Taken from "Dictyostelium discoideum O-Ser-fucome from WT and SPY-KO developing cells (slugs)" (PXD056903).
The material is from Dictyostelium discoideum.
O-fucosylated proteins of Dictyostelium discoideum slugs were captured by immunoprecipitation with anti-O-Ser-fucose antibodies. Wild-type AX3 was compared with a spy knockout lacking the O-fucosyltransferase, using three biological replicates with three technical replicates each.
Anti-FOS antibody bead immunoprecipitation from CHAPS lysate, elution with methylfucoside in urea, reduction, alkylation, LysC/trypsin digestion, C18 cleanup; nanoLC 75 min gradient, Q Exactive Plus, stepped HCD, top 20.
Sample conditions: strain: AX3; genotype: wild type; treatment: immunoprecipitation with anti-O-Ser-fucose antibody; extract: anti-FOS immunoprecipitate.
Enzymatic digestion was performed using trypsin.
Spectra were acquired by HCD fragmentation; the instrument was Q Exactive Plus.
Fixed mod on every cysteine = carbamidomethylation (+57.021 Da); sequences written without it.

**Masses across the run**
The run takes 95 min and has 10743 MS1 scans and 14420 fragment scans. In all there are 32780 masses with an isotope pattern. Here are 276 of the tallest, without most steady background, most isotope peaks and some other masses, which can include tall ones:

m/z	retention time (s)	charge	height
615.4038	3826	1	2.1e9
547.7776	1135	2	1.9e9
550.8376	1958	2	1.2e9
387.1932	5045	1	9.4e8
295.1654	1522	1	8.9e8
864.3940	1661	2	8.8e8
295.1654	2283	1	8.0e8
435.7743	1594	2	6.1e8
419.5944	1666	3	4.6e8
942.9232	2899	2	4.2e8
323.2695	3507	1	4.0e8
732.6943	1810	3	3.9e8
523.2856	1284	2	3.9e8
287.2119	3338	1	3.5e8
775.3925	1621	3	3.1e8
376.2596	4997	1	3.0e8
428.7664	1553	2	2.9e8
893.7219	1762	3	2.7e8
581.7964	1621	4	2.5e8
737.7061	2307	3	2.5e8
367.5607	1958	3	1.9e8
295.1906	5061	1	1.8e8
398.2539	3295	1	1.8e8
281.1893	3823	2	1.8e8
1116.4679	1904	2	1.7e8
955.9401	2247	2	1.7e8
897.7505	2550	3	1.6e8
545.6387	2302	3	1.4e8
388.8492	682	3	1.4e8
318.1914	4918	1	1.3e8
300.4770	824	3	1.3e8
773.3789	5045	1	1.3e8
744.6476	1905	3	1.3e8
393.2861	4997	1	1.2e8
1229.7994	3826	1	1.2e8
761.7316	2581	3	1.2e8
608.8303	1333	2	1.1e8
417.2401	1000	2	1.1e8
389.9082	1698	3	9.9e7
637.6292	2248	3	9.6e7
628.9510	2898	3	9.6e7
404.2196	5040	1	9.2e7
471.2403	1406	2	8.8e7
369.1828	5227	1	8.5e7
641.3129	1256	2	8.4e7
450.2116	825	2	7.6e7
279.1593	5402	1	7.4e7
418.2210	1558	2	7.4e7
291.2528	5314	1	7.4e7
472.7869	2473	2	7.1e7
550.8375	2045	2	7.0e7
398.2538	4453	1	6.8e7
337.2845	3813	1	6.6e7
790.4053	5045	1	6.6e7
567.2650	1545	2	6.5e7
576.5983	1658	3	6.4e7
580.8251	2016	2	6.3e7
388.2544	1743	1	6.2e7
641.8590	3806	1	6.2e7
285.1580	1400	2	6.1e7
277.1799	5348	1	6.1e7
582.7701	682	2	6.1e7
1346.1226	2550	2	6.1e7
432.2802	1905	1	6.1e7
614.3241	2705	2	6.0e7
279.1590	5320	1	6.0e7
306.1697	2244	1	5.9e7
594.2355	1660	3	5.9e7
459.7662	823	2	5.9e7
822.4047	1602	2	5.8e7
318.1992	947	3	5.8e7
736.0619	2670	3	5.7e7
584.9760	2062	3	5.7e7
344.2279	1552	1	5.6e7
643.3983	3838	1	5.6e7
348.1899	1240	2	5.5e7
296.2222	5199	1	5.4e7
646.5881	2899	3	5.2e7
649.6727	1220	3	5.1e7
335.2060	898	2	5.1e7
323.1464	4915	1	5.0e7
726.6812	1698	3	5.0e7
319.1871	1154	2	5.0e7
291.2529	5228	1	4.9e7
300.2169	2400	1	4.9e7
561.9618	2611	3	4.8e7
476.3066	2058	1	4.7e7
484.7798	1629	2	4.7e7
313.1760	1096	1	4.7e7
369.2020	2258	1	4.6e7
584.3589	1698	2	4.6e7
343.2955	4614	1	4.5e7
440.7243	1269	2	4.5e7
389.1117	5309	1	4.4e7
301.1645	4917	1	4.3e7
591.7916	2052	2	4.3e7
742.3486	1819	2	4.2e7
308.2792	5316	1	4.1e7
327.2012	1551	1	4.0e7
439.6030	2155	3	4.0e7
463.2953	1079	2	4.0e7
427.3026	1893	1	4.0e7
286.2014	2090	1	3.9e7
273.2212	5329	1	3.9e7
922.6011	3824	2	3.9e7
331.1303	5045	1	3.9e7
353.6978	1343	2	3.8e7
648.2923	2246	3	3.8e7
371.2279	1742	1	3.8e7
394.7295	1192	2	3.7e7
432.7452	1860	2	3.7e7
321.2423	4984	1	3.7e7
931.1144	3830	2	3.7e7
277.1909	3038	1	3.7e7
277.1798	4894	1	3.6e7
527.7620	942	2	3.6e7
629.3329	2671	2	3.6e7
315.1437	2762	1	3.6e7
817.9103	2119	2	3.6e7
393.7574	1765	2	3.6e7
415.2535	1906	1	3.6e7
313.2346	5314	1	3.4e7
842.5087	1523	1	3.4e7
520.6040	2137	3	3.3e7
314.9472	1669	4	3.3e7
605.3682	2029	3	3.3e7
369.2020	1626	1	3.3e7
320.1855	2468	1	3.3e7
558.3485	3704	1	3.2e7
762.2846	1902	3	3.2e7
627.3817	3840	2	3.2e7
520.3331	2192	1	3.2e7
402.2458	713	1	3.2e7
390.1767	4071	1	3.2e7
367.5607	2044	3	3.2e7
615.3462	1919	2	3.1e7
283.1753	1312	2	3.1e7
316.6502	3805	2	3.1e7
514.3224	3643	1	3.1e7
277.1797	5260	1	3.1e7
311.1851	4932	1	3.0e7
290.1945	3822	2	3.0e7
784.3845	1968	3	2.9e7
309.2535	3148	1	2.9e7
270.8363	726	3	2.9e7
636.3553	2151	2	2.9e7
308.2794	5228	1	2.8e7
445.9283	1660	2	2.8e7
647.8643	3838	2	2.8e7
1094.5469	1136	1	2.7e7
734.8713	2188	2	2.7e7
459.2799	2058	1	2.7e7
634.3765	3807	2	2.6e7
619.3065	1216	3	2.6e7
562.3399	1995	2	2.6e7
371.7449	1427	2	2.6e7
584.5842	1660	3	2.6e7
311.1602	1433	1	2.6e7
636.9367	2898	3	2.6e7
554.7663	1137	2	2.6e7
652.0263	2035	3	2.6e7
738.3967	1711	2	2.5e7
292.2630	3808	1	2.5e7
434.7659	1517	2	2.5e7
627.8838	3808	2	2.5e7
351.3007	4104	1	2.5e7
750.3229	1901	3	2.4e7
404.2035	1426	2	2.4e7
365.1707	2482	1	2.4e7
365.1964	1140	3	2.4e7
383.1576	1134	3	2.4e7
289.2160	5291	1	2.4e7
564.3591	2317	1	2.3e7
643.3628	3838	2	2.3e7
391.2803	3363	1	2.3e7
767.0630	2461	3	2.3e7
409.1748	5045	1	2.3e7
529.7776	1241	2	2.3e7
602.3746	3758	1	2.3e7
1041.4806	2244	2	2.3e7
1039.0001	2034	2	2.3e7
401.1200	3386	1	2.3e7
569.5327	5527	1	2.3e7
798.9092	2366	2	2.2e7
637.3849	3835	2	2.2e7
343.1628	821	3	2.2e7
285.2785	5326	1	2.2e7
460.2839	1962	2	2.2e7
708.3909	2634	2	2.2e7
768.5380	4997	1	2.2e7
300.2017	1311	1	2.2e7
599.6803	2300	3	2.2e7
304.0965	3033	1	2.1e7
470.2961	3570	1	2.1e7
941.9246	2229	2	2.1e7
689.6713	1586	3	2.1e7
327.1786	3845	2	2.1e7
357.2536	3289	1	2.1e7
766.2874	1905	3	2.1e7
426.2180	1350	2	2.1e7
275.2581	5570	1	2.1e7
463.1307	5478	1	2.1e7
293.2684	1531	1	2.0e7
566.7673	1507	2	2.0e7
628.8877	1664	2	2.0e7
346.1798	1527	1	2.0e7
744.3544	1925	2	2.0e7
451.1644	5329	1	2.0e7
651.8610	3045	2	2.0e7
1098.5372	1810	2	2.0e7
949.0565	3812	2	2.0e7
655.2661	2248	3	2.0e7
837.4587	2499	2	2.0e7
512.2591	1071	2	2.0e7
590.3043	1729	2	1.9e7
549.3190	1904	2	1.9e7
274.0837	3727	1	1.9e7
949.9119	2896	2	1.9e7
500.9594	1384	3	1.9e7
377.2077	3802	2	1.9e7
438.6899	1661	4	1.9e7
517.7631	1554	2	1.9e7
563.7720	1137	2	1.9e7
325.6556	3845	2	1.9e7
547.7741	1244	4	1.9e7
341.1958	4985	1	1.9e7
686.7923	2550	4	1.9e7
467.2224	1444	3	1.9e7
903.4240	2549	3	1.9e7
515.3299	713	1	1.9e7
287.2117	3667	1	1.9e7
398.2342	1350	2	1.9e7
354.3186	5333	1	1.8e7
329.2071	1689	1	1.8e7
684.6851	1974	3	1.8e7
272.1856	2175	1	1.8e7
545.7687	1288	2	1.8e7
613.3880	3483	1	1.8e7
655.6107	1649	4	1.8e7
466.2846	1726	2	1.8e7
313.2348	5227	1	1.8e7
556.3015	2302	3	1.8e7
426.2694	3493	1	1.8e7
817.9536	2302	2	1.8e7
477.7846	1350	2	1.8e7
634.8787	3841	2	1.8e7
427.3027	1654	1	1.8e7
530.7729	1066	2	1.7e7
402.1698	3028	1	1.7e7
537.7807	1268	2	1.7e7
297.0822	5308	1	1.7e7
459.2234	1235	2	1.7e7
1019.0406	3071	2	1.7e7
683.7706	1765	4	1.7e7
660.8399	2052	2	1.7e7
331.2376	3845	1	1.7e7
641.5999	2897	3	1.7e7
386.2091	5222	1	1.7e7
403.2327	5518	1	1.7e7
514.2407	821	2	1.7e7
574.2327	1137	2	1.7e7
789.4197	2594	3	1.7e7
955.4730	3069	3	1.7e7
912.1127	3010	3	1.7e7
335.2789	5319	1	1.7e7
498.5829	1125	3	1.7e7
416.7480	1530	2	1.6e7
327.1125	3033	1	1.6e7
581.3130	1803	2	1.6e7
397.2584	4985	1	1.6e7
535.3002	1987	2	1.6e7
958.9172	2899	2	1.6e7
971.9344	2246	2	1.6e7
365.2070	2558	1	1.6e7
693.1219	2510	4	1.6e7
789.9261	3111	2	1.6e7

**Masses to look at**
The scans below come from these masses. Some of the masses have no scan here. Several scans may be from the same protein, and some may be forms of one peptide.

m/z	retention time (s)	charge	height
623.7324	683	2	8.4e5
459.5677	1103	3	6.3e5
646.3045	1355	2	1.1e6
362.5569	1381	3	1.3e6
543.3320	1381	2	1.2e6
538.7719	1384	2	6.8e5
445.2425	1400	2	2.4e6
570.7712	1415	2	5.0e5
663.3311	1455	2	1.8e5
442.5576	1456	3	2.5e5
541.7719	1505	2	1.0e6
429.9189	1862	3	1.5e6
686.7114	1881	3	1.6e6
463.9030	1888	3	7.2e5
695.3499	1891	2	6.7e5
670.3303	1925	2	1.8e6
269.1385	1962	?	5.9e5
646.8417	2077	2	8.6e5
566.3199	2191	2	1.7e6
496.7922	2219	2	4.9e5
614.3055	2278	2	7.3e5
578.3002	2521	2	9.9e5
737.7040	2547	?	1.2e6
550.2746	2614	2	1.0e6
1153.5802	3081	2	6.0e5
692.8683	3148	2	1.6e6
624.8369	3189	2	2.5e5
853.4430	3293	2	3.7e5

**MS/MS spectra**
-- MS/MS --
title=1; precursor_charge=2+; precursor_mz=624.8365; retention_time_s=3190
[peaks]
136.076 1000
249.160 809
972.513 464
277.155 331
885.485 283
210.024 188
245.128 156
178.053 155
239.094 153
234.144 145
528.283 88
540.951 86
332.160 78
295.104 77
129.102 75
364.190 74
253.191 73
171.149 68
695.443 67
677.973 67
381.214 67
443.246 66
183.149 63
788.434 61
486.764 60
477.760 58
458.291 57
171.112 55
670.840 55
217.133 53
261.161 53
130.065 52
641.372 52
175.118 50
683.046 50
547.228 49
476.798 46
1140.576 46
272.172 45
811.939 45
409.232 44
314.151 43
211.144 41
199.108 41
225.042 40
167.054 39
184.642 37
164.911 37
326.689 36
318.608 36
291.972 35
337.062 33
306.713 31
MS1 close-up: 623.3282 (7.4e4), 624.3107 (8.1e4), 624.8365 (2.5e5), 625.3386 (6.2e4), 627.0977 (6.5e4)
Interpreted peaks:
ion	m/z
y1-H2O	129.102
imm Y	136.076
int PF-CO	217.133
y2	234.144
int PF	245.128
a2	249.160
int FI	261.161
b2	277.155
int SPF-H2O	314.151
int SPF	332.160
b3	364.190
y3	381.214
y7(2+)	443.246
y8-H2O(2+)	477.760
y8(2+)	486.764
y4	528.283
y5	641.372
y6	788.434
y7	885.485
y8	972.513
ID: YLSPFIFFSK
Confidence: almost certain
Protein: Non-histone chromosomal protein 6 homolog (nhp6, Q55C24)

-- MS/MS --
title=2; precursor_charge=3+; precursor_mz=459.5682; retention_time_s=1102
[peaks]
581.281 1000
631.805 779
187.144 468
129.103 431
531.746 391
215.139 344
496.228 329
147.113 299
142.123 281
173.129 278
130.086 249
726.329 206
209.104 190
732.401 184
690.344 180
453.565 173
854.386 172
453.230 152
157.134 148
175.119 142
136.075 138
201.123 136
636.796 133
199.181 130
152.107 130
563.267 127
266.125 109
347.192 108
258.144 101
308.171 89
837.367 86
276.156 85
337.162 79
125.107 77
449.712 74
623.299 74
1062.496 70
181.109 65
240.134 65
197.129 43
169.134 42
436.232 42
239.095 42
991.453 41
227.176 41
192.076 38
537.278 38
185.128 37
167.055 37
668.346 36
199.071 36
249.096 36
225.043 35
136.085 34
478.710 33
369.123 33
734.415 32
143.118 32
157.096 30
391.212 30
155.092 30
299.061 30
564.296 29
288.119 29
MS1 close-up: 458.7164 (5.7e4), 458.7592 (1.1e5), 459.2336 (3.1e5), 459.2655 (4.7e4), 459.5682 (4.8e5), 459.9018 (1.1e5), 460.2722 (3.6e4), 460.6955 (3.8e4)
Interpreted peaks:
ion	m/z
y1-H2O	129.103
y1-NH3	130.086
imm Y	136.075
y1	147.113
int TV-CO	173.129
int AH-CO	181.109
a2	187.144
b2-H2O	197.129
int TV	201.123
int AH	209.104
b2	215.139
y2-H2O	258.144
int HQ	266.125
y2	276.156
int SEA	288.119
int VAH	308.171
int AHQ	337.162
y3	347.192
int VAHQ	436.232
precursor-H2O(3+)	453.230
precursor-H2O(3+) isotope	453.565
y8(2+)	496.228
y9(2+)	531.746
y5	563.267
y10(2+)	581.281
y11(2+)	631.805
y6	726.329
y7-NH3	837.367
y7	854.386
y8	991.453
ID: LTVAHQYSEAEK selected as M+1
Confidence: almost certain
Protein: ATP synthase peripheral stalk subunit OSCP, mitochondrial (atp5po, Q54RA8)

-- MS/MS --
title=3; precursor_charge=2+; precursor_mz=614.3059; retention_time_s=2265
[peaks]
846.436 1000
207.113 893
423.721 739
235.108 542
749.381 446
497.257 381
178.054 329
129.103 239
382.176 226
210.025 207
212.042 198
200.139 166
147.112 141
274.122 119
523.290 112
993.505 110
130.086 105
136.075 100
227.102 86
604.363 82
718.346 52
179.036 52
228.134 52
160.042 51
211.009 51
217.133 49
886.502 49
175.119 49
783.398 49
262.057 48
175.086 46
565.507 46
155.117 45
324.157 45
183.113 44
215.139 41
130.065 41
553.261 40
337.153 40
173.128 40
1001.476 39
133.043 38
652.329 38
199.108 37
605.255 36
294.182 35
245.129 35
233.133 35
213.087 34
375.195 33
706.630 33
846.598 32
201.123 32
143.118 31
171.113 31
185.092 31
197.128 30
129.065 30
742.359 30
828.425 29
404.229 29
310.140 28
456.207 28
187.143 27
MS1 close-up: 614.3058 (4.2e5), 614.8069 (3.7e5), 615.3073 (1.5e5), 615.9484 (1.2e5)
Interpreted peaks:
ion	m/z
y1-H2O	129.103
y1-NH3	130.086
y1	147.112
int PE-CO	199.108
a2	207.113
int FP-CO	217.133
int PE	227.102
b2	235.108
int FP	245.129
y2	294.182
int PPE	324.157
y6(2+)	375.195
b3	382.176
y3-H2O	404.229
y7(2+)	423.721
int PETQ	456.207
y8(2+)	497.257
y4	523.290
int PPETQ	553.261
y5	652.329
y6	749.381
y7-H2O	828.425
y7	846.436
y8	993.505
ID: SFFPPETQFK
Confidence: almost certain
Protein: ATP synthase peripheral stalk subunit OSCP, mitochondrial (atp5po, Q54RA8)

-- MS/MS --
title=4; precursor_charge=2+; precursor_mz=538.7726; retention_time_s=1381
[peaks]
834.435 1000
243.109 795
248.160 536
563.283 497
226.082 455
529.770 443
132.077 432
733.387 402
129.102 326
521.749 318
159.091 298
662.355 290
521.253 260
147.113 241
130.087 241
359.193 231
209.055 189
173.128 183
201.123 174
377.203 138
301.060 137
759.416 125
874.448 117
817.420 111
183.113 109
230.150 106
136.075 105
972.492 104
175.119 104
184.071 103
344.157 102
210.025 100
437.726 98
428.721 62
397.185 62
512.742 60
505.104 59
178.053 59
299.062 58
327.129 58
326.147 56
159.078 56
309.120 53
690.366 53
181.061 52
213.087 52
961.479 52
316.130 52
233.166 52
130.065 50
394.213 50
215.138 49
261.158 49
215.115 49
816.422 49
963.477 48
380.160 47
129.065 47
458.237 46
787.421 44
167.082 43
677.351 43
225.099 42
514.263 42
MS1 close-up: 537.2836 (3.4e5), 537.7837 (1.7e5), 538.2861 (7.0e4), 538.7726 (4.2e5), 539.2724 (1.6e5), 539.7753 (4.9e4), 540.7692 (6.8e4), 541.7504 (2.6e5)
Interpreted peaks:
ion	m/z
y1-H2O	129.102
y1-NH3	130.087
y1	147.113
imm W	159.091
a2	215.115
b2-H2O	225.099
b2-NH3	226.082
y2-H2O	230.150
b2	243.109
y2	248.160
int WE	316.130
b3-H2O	326.147
b3-NH3	327.129
b3	344.157
y3-H2O	359.193
y3	377.203
b4-H2O	397.185
int TAVW	458.237
b5	514.263
precursor-H2O(2+)	529.770
y4	563.283
y5	662.355
y6	733.387
y7-H2O	816.422
y7	834.435
ID: NQTAVWETK
Confidence: almost certain
Protein: ATP synthase peripheral stalk subunit OSCP, mitochondrial (atp5po, Q54RA8)

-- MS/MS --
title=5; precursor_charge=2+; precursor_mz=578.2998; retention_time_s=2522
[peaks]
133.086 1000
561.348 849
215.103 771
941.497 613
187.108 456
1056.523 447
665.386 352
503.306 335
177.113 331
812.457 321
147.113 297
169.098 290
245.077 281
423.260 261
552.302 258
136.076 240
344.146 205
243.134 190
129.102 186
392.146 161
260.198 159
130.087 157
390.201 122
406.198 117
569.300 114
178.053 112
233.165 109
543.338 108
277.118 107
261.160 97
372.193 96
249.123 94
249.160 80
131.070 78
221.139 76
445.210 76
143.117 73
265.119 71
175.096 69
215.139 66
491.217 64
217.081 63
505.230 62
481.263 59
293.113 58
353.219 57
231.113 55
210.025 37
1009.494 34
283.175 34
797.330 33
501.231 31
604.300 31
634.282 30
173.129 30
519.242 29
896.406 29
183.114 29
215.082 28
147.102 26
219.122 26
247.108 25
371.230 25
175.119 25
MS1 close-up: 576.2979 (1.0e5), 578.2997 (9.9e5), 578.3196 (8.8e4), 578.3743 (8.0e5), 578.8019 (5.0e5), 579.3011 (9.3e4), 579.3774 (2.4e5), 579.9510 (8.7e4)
Interpreted peaks:
ion	m/z
y1-H2O	129.102
y1-NH3	130.087
imm Y	136.076
y1	147.113
a2	187.108
b2	215.103
int LE-CO	215.139
int DE-CO	217.081
int FL-CO	233.165
int LE	243.134
int DE	245.077
int EF-CO	249.123
y2	260.198
int FL	261.160
int EY-CO	265.119
int EF	277.118
int EY	293.113
b3	344.146
int EFL-H2O	372.193
int EFL	390.201
int DEF	392.146
int LEY	406.198
y3	423.260
b4	491.217
int DEFL	505.230
int EFLE	519.242
y4	552.302
precursor-H2O(2+)	569.300
b5	604.300
y5	665.386
y6	812.457
b7	896.406
y7	941.497
b8	1009.494
y8	1056.523
ID: VDEFLEYIK
Confidence: almost certain
Protein: Ragulator complex protein LAMTOR3 homolog (DDB_G0274833, Q86J23)

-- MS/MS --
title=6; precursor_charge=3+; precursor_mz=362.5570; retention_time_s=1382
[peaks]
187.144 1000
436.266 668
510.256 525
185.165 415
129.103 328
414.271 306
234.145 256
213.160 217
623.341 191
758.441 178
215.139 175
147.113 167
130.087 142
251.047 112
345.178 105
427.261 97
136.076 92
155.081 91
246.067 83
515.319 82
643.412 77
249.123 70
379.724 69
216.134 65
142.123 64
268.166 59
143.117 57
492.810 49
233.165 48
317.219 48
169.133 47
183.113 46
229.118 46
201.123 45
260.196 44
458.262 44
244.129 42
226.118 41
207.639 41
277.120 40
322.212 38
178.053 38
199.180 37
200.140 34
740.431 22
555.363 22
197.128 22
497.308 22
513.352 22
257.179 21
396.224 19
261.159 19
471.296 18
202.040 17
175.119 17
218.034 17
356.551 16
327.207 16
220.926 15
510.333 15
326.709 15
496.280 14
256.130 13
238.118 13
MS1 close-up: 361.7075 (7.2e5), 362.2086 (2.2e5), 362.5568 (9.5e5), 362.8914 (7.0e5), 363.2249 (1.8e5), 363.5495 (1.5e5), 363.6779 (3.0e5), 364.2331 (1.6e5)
Interpreted peaks:
ion	m/z
y1-H2O	129.103
y1-NH3	130.087
y1	147.113
int PG	155.081
a2	187.144
b2-H2O	197.128
int ID-CO	201.123
y4(2+)	207.639
b2	215.139
int DK-CO	216.134
int ID	229.118
int TPG-H2O	238.118
int DK	244.129
int TPG	256.130
y2	260.196
int PGL	268.166
y3	317.219
y6(2+)	322.212
int DKT	345.178
precursor-H2O(3+)	356.551
y7(2+)	379.724
y4	414.271
y8-H2O(2+)	427.261
y8(2+)	436.266
int IDKT	458.262
y9(2+)	492.810
y5-H2O	497.308
y5	515.319
y6	643.412
y7-H2O	740.431
y7	758.441
ID: TIIDKTPGLK
Confidence: almost certain
Protein: ATP synthase peripheral stalk subunit OSCP, mitochondrial (atp5po, Q54RA8)

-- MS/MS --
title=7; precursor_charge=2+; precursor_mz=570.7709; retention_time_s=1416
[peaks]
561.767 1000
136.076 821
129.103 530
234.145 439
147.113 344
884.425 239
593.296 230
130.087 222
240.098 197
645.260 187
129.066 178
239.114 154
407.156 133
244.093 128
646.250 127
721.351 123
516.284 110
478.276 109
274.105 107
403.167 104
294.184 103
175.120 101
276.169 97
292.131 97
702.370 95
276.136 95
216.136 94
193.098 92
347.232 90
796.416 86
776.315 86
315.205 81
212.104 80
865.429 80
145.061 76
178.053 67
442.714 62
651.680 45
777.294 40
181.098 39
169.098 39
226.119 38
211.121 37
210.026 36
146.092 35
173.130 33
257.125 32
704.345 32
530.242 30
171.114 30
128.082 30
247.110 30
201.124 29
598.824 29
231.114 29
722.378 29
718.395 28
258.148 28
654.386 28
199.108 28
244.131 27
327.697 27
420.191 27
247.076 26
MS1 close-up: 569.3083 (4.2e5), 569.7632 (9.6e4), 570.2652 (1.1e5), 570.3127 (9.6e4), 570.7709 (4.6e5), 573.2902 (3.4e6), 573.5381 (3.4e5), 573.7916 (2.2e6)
Interpreted peaks:
ion	m/z
y1-H2O	129.103
y1-NH3	130.087
imm Y	136.076
y1	147.113
int IS-CO	173.130
int IS	201.124
y2-H2O	216.136
y2	234.145
b2-H2O	239.114
b2-NH3	240.098
int QD	244.093
int DM	247.076
b2	257.125
int QY	292.131
y3	347.232
b3-NH3	403.167
int YQD	407.156
b3	420.191
y7(2+)	442.714
y4	478.276
b4-H2O	530.242
precursor-H2O(2+)	561.767
y5	593.296
b5-H2O	645.260
b5-NH3	646.250
y6	721.351
b6-H2O	776.315
b6-NH3	777.294
y7	884.425
ID: QQYQDMISK
Confidence: almost certain
Protein: ATP synthase peripheral stalk subunit OSCP, mitochondrial (atp5po, Q54RA8)

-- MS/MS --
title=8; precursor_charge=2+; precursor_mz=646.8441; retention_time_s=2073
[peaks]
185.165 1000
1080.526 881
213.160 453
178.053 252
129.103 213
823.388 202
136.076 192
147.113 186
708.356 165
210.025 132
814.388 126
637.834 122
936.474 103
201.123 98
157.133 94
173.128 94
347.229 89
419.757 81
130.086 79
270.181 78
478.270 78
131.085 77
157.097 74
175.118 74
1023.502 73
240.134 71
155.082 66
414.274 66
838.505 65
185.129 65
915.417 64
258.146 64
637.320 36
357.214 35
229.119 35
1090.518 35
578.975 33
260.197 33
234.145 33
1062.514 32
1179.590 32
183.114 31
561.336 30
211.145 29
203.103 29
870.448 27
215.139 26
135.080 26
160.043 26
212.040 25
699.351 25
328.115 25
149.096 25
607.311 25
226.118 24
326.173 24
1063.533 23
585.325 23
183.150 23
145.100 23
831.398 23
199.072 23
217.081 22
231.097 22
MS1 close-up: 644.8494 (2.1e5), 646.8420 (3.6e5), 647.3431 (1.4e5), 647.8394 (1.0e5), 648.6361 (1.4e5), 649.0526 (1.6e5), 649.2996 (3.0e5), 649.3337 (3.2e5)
Interpreted peaks:
ion	m/z
y1-H2O	129.103
y1-NH3	130.086
y1	147.113
int VG	157.097
int SL-CO	173.128
int SL-H2O	183.114
a2	185.165
int DT-H2O	199.072
int SL	201.123
int TE-CO	203.103
b2	213.160
int DT	217.081
int LD	229.119
int TE	231.097
int GSL-H2O	240.134
int GSL	258.146
y2	260.197
b3	270.181
y3	347.229
b4	357.214
y4	478.270
b6	585.325
y5	607.311
precursor-H2O(2+)	637.834
y6	708.356
y7	823.388
y8	936.474
y9	1023.502
y10-H2O	1062.514
y10	1080.526
y11	1179.590
ID: LVGSLDTEMSIK
Confidence: almost certain
Protein: ATP synthase peripheral stalk subunit OSCP, mitochondrial (atp5po, Q54RA8)

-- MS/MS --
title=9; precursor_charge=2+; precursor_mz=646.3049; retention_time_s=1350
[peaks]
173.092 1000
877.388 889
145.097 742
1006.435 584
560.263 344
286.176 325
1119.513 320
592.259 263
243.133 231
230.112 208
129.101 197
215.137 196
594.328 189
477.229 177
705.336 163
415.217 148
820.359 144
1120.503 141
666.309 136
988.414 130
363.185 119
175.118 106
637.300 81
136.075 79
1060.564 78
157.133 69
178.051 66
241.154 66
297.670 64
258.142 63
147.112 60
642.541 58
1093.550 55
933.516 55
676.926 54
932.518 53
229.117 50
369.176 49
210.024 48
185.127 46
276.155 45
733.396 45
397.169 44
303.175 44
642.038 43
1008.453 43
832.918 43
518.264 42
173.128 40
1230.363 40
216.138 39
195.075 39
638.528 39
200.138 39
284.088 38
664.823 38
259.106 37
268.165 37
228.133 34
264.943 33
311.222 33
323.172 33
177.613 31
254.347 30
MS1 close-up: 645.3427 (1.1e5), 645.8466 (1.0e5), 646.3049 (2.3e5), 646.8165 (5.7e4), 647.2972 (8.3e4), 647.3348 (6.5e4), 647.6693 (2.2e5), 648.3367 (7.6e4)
Interpreted peaks:
ion	m/z
y1-H2O	129.101
a2	145.097
y1	147.112
int AL-CO	157.133
b2	173.092
int AL	185.127
int LE-CO	215.137
int DI	229.117
int LE	243.133
y2-H2O	258.142
b3-H2O	268.165
y2	276.155
b3	286.176
y3	363.185
b4	415.217
y4	477.229
y10(2+)	560.263
y5	592.259
precursor-H2O(2+)	637.300
y6	705.336
y7	820.359
y8	877.388
y9-H2O	988.414
y9	1006.435
y10	1119.513
ID: TALEGDIDNSEK
Confidence: almost certain
Protein: ATP synthase peripheral stalk subunit OSCP, mitochondrial (atp5po, Q54RA8)

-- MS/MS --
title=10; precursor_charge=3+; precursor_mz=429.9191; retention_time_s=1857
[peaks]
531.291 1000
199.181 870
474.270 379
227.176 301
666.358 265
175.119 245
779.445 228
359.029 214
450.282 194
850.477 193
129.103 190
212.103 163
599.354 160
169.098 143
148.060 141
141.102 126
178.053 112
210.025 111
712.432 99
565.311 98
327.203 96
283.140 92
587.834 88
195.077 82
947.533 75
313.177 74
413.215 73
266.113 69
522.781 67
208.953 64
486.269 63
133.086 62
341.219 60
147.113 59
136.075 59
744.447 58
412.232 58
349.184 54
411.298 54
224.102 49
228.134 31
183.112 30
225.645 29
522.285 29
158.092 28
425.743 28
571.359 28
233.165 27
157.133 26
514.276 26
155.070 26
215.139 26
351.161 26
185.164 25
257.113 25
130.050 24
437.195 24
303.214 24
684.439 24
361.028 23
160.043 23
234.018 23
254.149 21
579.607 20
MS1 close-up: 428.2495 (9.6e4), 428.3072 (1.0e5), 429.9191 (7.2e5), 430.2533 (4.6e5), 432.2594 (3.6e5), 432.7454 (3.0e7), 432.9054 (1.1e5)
Interpreted peaks:
ion	m/z
int PA-CO	141.102
y1-NH3	158.092
int PA	169.098
y1	175.119
a2	199.181
int NP	212.103
int LT	215.139
y3(2+)	225.645
b2	227.176
int IN	228.134
int NPA	283.140
y2	303.214
b3	341.219
y7(2+)	425.743
y3	450.282
y8(2+)	474.270
y9-H2O(2+)	522.285
y9-NH3(2+)	522.781
y9(2+)	531.291
y4	565.311
y10(2+)	587.834
y5	666.358
y6	779.445
y7	850.477
y8	947.533
ID: LINPALTDFKR
Confidence: almost certain
Protein: ATP synthase peripheral stalk subunit OSCP, mitochondrial (atp5po, Q54RA8)

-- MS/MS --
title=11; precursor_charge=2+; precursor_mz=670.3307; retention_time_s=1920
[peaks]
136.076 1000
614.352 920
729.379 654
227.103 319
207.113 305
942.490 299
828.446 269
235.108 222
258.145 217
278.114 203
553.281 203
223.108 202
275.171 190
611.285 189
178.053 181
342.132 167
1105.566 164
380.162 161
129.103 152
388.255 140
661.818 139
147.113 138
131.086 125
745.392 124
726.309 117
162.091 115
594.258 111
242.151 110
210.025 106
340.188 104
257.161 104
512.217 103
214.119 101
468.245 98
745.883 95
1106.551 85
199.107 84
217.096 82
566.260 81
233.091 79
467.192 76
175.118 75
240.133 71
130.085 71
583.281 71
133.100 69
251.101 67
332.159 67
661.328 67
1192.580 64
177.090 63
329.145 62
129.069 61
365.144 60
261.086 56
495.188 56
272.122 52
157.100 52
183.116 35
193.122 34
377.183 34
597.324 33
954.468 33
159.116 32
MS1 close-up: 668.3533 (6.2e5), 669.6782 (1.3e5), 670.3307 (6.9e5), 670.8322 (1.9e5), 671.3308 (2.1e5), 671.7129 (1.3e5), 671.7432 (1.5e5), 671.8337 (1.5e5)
Interpreted peaks:
ion	m/z
y1-H2O	129.103
y1-NH3	130.085
imm Y	136.076
y1	147.113
int PE-CO	199.107
a2	207.113
int NV	214.119
b2-H2O	217.096
int SY-CO	223.108
int PE	227.103
int SY-H2O	233.091
b2	235.108
int IQ	242.151
int SY	251.101
y2-H2O	257.161
y2-NH3	258.145
y2	275.171
int YN	278.114
int NVD	329.145
int PEI	340.188
int DPE	342.132
int SYN	365.144
int YNV	377.183
b3-H2O	380.162
y3	388.255
int PEIQ	468.245
b4-NH3	495.188
b4	512.217
y9(2+)	553.281
b5-NH3	594.258
y5-NH3	597.324
b5	611.285
y5	614.352
precursor-H2O(2+)	661.328
precursor-NH3(2+)	661.818
b6	726.309
y6	729.379
y7	828.446
y8	942.490
y10	1192.580
ID: FSYNVDPEIQK
Confidence: almost certain
Protein: ATP synthase peripheral stalk subunit OSCP, mitochondrial (atp5po, Q54RA8)

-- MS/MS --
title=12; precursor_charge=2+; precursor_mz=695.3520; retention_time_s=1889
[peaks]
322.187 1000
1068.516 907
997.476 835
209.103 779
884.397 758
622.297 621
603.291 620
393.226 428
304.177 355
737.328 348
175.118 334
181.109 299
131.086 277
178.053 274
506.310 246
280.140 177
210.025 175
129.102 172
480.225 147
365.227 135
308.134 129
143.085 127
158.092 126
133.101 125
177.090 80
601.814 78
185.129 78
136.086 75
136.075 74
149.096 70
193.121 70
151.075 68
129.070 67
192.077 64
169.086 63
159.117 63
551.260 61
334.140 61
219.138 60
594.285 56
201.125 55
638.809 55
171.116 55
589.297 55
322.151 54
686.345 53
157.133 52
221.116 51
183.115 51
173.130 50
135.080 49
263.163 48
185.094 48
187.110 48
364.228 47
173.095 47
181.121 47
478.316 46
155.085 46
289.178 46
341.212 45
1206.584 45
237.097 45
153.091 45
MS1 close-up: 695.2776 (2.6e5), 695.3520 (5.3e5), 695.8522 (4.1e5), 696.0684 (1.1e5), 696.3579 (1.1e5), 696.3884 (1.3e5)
Interpreted peaks:
ion	m/z
a2	157.133
y1-NH3	158.092
y1	175.118
int AH-CO	181.109
b2	185.129
int AH	209.103
int AHA	280.140
b3-H2O	304.177
b3	322.187
int FDA	334.140
a4	365.227
b4	393.226
a5	478.316
y4	480.225
b5	506.310
y5	551.260
y11-H2O(2+)	594.285
y11(2+)	603.291
y6	622.297
y12(2+)	638.809
precursor-H2O(2+)	686.345
y7	737.328
y8	884.397
y9	997.476
y10	1068.516
ID: IAHALFDAASSMR
Confidence: almost certain
Protein: ATP synthase peripheral stalk subunit OSCP, mitochondrial (atp5po, Q54RA8)

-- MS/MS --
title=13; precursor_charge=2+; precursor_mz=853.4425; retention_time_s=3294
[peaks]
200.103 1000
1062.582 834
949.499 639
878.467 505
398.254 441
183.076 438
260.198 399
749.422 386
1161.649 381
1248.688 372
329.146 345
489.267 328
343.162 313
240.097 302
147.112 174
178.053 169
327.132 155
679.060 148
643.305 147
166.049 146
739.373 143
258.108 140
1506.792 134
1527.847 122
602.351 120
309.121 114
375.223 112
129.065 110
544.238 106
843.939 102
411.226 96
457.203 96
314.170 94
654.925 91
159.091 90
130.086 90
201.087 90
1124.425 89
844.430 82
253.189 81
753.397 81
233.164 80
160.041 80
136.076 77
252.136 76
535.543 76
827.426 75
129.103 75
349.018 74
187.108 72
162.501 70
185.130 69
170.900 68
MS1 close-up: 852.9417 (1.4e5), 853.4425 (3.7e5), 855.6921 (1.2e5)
Interpreted peaks:
ion	m/z
y1-H2O	129.103
y1-NH3	130.086
y1	147.112
b2-NH3	183.076
int LA	185.130
int SV	187.108
b2	200.103
int AE	201.087
int QE-H2O	240.097
int QE	258.108
y2	260.198
int LAE	314.170
b3	329.146
int LND	343.162
y3	375.223
b4	457.203
y4	489.267
b5	544.238
y5	602.351
b6	643.305
y6	749.422
y13(2+)	753.397
b8	827.426
precursor-H2O(2+)	843.939
precursor-NH3(2+)	844.430
y7	878.467
y8	949.499
y9	1062.582
y10	1161.649
y11	1248.688
ID: AQEQSVLAEFLNDIK selected as M+1
Confidence: almost certain
Protein: ATP synthase peripheral stalk subunit OSCP, mitochondrial (atp5po, Q54RA8)

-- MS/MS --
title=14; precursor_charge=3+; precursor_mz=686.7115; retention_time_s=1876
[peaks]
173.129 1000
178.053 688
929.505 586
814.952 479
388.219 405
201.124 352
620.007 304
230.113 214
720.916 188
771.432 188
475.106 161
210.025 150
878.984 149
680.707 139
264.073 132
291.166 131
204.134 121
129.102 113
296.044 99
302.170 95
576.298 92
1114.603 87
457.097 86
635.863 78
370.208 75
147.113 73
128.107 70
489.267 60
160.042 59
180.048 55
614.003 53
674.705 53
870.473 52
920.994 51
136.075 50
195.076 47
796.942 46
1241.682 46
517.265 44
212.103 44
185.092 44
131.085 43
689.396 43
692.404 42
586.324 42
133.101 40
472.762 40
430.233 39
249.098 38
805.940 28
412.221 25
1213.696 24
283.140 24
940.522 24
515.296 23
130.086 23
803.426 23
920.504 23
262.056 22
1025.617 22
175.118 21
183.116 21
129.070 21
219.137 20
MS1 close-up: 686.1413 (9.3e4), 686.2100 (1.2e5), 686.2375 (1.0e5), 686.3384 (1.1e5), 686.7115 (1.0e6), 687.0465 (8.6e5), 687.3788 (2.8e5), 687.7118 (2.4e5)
Interpreted peaks:
ion	m/z
y1-H2O	129.102
y1-NH3	130.086
y1	147.113
a2	173.129
b2-H2O	183.116
int PS	185.092
b2	201.124
y2	204.134
int TQ-H2O	212.103
int TQ	230.113
y3	291.166
b3	302.170
y4-H2O	370.208
y4	388.219
b4-H2O	412.221
b4	430.233
b9(2+)	472.762
y5	489.267
b5	517.265
y6	576.298
y17(3+)	586.324
y18(3+)	620.007
y12(2+)	635.863
precursor-H2O(3+)	680.707
y13(2+)	692.404
y14(2+)	720.916
y15(2+)	771.432
y8	803.426
y16-H2O(2+)	805.940
y16(2+)	814.952
y17-NH3(2+)	870.473
y17(2+)	878.984
y18-H2O(2+)	920.504
y18-NH3(2+)	920.994
y18(2+)	929.505
y11	1114.603
ID: SITQSTGLRPTINISTPSGK
Confidence: almost certain
Protein: ATP synthase peripheral stalk subunit OSCP, mitochondrial (atp5po, Q54RA8)

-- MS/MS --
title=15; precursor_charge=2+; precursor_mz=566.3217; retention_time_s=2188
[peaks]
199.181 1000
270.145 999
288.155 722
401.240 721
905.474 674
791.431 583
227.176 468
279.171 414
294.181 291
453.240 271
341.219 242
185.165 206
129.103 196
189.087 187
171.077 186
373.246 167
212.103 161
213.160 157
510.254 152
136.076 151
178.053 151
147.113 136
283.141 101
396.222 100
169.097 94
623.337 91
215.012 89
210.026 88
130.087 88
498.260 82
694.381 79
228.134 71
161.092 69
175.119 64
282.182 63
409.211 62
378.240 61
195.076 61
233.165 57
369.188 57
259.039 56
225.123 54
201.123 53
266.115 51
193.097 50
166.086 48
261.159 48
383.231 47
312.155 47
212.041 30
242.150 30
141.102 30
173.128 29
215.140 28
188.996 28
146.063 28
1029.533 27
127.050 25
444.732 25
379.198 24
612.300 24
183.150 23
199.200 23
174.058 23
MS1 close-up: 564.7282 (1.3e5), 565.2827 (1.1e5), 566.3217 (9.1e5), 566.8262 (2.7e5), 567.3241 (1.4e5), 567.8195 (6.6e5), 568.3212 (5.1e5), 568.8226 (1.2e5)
Relative to scan 10, this peptide measures about 156.11 Da lighter. Recurring here: scan 10's b2 and b3. Moved by the same mass: that scan's y2 to 147.113 (y1 here), y3 to 294.181 (y2 here), y4 to 409.211 (y3 here), y5 to 510.254 (y4 here), y6 to 623.337 (y5 here).
Interpreted peaks:
ion	m/z
y1-H2O	129.103
y1-NH3	130.087
int PA-CO	141.102
y1	147.113
int PA	169.097
a2	199.181
int NP	212.103
int LT	215.140
b2	227.176
int IN	228.134
int PAL	282.182
int NPA	283.141
y2	294.181
b3	341.219
int PALT	383.231
y7(2+)	396.222
y3	409.211
y8-NH3(2+)	444.732
y8(2+)	453.240
int PALTD	498.260
y4	510.254
y5	623.337
y6	694.381
y7	791.431
y8	905.474
ID: LINPALTDFK
Confidence: almost certain
Protein: ATP synthase peripheral stalk subunit OSCP, mitochondrial (atp5po, Q54RA8)

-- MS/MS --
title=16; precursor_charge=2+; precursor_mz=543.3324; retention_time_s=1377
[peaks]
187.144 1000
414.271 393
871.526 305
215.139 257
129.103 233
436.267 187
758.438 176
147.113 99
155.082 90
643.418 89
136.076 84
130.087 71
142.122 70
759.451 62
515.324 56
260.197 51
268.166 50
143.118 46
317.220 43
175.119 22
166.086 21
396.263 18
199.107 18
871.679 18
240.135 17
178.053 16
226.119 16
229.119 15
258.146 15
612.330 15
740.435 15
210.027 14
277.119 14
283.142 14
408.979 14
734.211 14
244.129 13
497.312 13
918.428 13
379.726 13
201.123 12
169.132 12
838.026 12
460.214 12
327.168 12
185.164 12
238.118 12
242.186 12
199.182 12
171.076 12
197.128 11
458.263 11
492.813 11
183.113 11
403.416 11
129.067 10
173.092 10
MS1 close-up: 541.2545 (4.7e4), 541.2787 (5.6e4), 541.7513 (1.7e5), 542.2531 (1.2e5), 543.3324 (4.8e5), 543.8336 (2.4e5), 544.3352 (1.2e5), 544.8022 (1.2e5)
Same neutral mass as scan 6, in a different charge state and at about the same time. Shared peaks include scan 6's y3, y4, y5, y6, y7, y7(2+), y8(2+) and y9(2+).
Interpreted peaks:
ion	m/z
y1-H2O	129.103
y1-NH3	130.087
y1	147.113
int PG	155.082
a2	187.144
b2-H2O	197.128
int TP	199.107
int ID-CO	201.123
b2	215.139
int ID	229.119
y2-H2O	242.186
int DK	244.129
y2	260.197
int PGL	268.166
y3	317.220
y7(2+)	379.726
y4-H2O	396.263
y4	414.271
y8(2+)	436.267
int IDKT	458.263
y9(2+)	492.813
y5-H2O	497.312
y5	515.324
y6	643.418
y7-H2O	740.435
y7	758.438
y8	871.526
ID: TIIDKTPGLK
Confidence: almost certain
Protein: ATP synthase peripheral stalk subunit OSCP, mitochondrial (atp5po, Q54RA8)

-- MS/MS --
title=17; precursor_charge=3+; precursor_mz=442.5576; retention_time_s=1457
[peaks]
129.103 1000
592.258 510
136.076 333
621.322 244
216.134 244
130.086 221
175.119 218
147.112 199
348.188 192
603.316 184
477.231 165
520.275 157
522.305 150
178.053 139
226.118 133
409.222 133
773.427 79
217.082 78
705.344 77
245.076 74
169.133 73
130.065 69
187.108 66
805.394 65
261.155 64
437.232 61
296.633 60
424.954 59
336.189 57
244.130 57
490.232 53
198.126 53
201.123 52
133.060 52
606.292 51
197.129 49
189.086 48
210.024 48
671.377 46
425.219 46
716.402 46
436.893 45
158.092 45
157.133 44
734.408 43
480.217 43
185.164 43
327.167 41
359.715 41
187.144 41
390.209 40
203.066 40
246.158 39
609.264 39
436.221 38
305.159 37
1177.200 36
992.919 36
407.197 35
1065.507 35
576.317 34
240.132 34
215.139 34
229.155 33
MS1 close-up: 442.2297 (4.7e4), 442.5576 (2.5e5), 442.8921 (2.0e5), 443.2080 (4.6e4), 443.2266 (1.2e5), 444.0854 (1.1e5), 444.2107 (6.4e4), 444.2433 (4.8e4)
Interpreted peaks:
ion	m/z
y1	133.060
imm Y	136.076
int LT-CO	187.144
int ES-CO	189.086
int LT-H2O	197.129
int LT	215.139
a2	216.134
int ES	217.082
b2-H2O	226.118
b2	244.130
int DE	245.076
y2	261.155
y5(2+)	296.633
y3	348.188
b3	407.197
b7(2+)	425.219
y4	477.231
b4	520.275
y5	592.258
b5-H2O	603.316
b5	621.322
y6	705.344
b6-H2O	716.402
b6	734.408
b9	1065.507
ID: DKYLTLDESKN
Confidence: almost certain
Protein: ATP synthase peripheral stalk subunit OSCP, mitochondrial (atp5po, Q54RA8)
Probable second peptide in the scan: EGHGVEPVIYAR [z=3] - y1 175.119, y2 246.158, y3 409.222, b5 480.217, y4 522.305, b6 609.264

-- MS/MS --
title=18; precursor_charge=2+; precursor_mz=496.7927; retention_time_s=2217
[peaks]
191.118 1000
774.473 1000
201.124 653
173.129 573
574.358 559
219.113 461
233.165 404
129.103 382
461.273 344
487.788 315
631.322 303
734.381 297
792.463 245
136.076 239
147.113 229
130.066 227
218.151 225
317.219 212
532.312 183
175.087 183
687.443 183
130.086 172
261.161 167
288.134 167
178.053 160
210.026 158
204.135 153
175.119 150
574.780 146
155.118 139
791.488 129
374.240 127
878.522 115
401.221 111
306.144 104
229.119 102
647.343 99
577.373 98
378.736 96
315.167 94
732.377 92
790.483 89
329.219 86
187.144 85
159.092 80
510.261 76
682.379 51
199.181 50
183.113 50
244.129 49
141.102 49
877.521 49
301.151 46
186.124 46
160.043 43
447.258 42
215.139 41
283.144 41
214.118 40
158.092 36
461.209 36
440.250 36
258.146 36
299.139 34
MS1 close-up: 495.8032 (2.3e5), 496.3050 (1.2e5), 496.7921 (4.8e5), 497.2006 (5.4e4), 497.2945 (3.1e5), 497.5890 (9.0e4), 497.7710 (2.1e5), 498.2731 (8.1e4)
Interpreted peaks:
ion	m/z
y1-H2O	129.103
y1-NH3	130.086
y1	147.113
a2	191.118
y2-NH3	201.124
y2	218.151
b2	219.113
int SGV	244.129
int LSG	258.146
b3-H2O	288.134
b3	306.144
y3	317.219
y4	374.240
y8-H2O(2+)	378.736
b4-H2O	401.221
y5	461.273
precursor-H2O(2+)	487.788
b5	532.312
y6	574.358
y7	687.443
y8	774.473
ID: AFSILSGVAK
Confidence: almost certain
Protein: Putative uncharacterized protein DDB_G0281733 (DDB_G0281733, Q54TI3)
Probable second peptide in the scan: LSNVFIIGK [z=2] - y2 204.135, b3 315.167, y5 577.373, y7 790.483, y8 877.521

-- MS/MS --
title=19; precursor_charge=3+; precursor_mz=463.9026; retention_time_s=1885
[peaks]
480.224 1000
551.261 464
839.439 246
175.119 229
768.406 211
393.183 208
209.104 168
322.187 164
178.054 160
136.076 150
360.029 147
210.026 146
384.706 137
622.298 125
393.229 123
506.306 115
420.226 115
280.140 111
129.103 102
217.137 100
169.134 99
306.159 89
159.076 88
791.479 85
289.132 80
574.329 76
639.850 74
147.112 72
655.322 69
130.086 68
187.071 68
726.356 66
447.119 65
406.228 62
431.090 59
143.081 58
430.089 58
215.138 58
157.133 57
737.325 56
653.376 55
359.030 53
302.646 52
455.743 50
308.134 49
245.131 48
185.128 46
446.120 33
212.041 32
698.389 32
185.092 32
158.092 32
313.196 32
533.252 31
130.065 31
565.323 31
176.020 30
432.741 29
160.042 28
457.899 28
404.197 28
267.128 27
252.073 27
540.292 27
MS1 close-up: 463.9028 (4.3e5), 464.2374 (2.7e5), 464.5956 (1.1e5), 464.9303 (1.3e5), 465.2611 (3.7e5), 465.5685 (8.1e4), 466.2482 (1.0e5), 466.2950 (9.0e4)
The same neutral mass as scan 12, at another charge and at about the same time. Recurring here: that scan's b3, b4, b5, y1, y4, y5, y6 and y7.
Interpreted peaks:
ion	m/z
int AA	143.081
a2	157.133
y1-NH3	158.092
int AS	159.076
y1	175.119
b2	185.128
int DA	187.071
int AH	209.104
y5-H2O(2+)	267.128
int AHA	280.140
y2-NH3	289.132
y6-H2O(2+)	302.646
y2	306.159
b3	322.187
b7(2+)	384.706
b4	393.229
b8(2+)	420.226
b9(2+)	455.743
precursor-H2O(3+)	457.899
y4	480.224
b5	506.306
y5-H2O	533.252
y5	551.261
y6	622.298
b6	653.376
y7	737.325
b7	768.406
b8	839.439
ID: IAHALFDAASSMR
Confidence: almost certain
Protein: ATP synthase peripheral stalk subunit OSCP, mitochondrial (atp5po, Q54RA8)

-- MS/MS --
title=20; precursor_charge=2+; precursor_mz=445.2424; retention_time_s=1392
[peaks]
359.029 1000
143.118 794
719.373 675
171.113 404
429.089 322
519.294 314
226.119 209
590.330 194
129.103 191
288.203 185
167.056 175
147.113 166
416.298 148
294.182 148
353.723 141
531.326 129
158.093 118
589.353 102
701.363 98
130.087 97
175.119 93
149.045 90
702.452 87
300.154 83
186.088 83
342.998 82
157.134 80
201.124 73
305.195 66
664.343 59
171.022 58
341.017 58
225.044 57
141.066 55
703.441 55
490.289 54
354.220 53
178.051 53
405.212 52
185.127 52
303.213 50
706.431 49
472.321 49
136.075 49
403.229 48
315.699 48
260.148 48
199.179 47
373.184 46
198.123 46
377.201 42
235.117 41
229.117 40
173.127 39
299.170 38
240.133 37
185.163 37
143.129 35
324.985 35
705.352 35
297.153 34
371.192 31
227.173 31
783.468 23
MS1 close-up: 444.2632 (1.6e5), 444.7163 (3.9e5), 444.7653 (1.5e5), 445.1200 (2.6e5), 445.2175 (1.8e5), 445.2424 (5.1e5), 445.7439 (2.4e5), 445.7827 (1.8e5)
Interpreted peaks:
ion	m/z
y1-H2O	129.103
y1-NH3	130.087
a2	143.118
y1	147.113
b2	171.113
y4(2+)	260.148
y2	294.182
b3	300.154
b4	371.192
y3-NH3	405.212
y4	519.294
y5	590.330
y6-H2O	701.363
y6	719.373
ID: AVEAPQFK
Confidence: almost certain
Protein: ATP synthase peripheral stalk subunit OSCP, mitochondrial (atp5po, Q54RA8)

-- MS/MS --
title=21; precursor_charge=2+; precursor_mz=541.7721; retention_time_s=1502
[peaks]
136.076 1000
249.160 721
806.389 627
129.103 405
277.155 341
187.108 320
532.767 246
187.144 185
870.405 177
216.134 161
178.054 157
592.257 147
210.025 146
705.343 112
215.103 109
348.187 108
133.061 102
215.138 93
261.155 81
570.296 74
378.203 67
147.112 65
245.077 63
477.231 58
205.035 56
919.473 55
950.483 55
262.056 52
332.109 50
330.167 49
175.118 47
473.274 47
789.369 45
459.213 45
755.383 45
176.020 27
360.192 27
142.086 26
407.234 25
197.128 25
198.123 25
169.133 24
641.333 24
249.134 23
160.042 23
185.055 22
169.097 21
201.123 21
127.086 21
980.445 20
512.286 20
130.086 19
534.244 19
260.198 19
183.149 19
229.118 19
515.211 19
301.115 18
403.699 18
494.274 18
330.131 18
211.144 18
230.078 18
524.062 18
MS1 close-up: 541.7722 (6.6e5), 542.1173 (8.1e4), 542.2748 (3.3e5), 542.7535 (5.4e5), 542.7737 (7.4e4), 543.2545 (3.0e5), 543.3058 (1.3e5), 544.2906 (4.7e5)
Compared with scan 17, this peptide measures about 243.12 Da lighter. Recurring here: scan 17's y1, y2, y3, y4, y5 and y6. Shifted by that mass: scan 17's b4 to 277.155 (b2 here), b5 to 378.203 (b3 here).
Interpreted peaks:
ion	m/z
y1	133.061
imm Y	136.076
int LT-CO	187.144
int LT-H2O	197.128
int SK-H2O	198.123
int LD-CO	201.123
int LT	215.138
int SK	216.134
int LD	229.118
int DE	245.077
a2	249.160
y2	261.155
b2	277.155
int TLD	330.167
int DES	332.109
y3	348.187
b3-H2O	360.192
b3	378.203
y7(2+)	403.699
b4-H2O	473.274
y4	477.231
precursor-H2O(2+)	532.767
y5	592.257
y6	705.343
y7-NH3	789.369
y7	806.389
y8	919.473
b8	950.483
ID: YLTLDESKN
Confidence: almost certain
Protein: ATP synthase peripheral stalk subunit OSCP, mitochondrial (atp5po, Q54RA8)
Probable second peptide in the scan: DVDNAYM[Oxidation]IK [z=2] - y1 147.112, b2 215.103, y2 260.198, b3 330.131, y3 407.234, b5 515.211, y4 570.296, y5 641.333, y7 870.405

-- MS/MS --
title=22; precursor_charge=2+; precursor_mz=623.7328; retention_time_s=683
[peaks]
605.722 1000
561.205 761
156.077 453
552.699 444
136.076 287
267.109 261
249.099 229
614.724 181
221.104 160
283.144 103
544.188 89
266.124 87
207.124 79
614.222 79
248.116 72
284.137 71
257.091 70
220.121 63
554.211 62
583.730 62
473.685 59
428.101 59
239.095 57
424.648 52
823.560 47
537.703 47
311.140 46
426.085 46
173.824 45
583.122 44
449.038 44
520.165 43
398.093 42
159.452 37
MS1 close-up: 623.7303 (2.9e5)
Interpreted peaks: none made
ID: unassigned

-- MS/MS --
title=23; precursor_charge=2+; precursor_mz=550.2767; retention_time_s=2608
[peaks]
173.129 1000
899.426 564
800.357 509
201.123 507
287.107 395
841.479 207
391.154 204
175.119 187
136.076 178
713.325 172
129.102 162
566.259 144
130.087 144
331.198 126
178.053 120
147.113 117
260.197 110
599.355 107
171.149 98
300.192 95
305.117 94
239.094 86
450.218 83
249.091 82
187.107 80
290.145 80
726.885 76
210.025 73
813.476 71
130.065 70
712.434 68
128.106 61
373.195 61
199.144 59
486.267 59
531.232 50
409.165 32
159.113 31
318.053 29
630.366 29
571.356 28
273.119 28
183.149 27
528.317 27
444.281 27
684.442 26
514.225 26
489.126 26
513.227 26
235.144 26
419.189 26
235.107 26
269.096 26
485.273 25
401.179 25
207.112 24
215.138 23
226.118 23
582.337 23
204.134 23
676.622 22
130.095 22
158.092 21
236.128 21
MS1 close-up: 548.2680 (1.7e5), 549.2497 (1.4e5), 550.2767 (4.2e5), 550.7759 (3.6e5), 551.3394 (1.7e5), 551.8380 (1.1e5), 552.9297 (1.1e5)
Interpreted peaks:
ion	m/z
y1-NH3	158.092
int VS-CO	159.113
a2	173.129
y1	175.119
int VS	187.107
b2	201.123
int SF-CO	207.112
int SF	235.107
y2-NH3	273.119
y2	290.145
b3	300.192
y3-H2O	401.179
y3	419.189
y7(2+)	450.218
y4	566.259
y5	713.325
y6	800.357
y7	899.426
ID: SIVSFFEDR
Confidence: almost certain
Protein: Ragulator complex protein LAMTOR3 homolog (DDB_G0274833, Q86J23)

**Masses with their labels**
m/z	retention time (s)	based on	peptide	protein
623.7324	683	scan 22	not assigned	-
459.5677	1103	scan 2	LTVAHQYSEAEK selected as M+1	atp5po
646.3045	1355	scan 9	TALEGDIDNSEK	atp5po
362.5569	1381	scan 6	TIIDKTPGLK	atp5po
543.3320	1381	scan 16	TIIDKTPGLK	atp5po
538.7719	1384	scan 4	NQTAVWETK	atp5po
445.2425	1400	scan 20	AVEAPQFK	atp5po
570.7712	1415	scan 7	QQYQDMISK	atp5po
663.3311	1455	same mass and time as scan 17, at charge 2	DKYLTLDESKN	atp5po
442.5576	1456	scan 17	DKYLTLDESKN	atp5po
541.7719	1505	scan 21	YLTLDESKN	atp5po
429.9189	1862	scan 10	LINPALTDFKR	atp5po
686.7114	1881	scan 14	SITQSTGLRPTINISTPSGK	atp5po
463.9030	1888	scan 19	IAHALFDAASSMR	atp5po
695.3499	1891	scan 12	IAHALFDAASSMR	atp5po
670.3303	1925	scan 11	FSYNVDPEIQK	atp5po
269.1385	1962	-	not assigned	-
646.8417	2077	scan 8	LVGSLDTEMSIK	atp5po
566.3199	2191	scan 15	LINPALTDFK	atp5po
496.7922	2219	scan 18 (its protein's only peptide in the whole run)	AFSILSGVAK	DDB_G0281733 (rests on one peptide)
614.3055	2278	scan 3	SFFPPETQFK	atp5po
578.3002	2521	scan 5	VDEFLEYIK	DDB_G0274833
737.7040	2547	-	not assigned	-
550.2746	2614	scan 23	SIVSFFEDR	DDB_G0274833
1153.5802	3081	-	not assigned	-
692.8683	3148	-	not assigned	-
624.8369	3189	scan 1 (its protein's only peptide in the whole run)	YLSPFIFFSK	nhp6 (rests on one peptide)
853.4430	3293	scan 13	AQEQSVLAEFLNDIK selected as M+1	atp5po

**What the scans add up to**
- Scans 2, 3, 4, 6, 7, 8, 9, 10, 11, 12, 13, 14, 15, 16, 17, 19, 20 and 21: 16 peptides of ATP synthase peripheral stalk subunit OSCP, mitochondrial (atp5po, Q54RA8). These scans cover residues 37-44, 52-60, 69-101, 115-136, 168-202, 211-231, 255-269, 274-282 and 286-296 of its 296 residues.
- Scans 5 and 23: 2 peptides of Ragulator complex protein LAMTOR3 homolog (DDB_G0274833, Q86J23). These scans cover residues 4-12 and 74-82 of its 132 residues.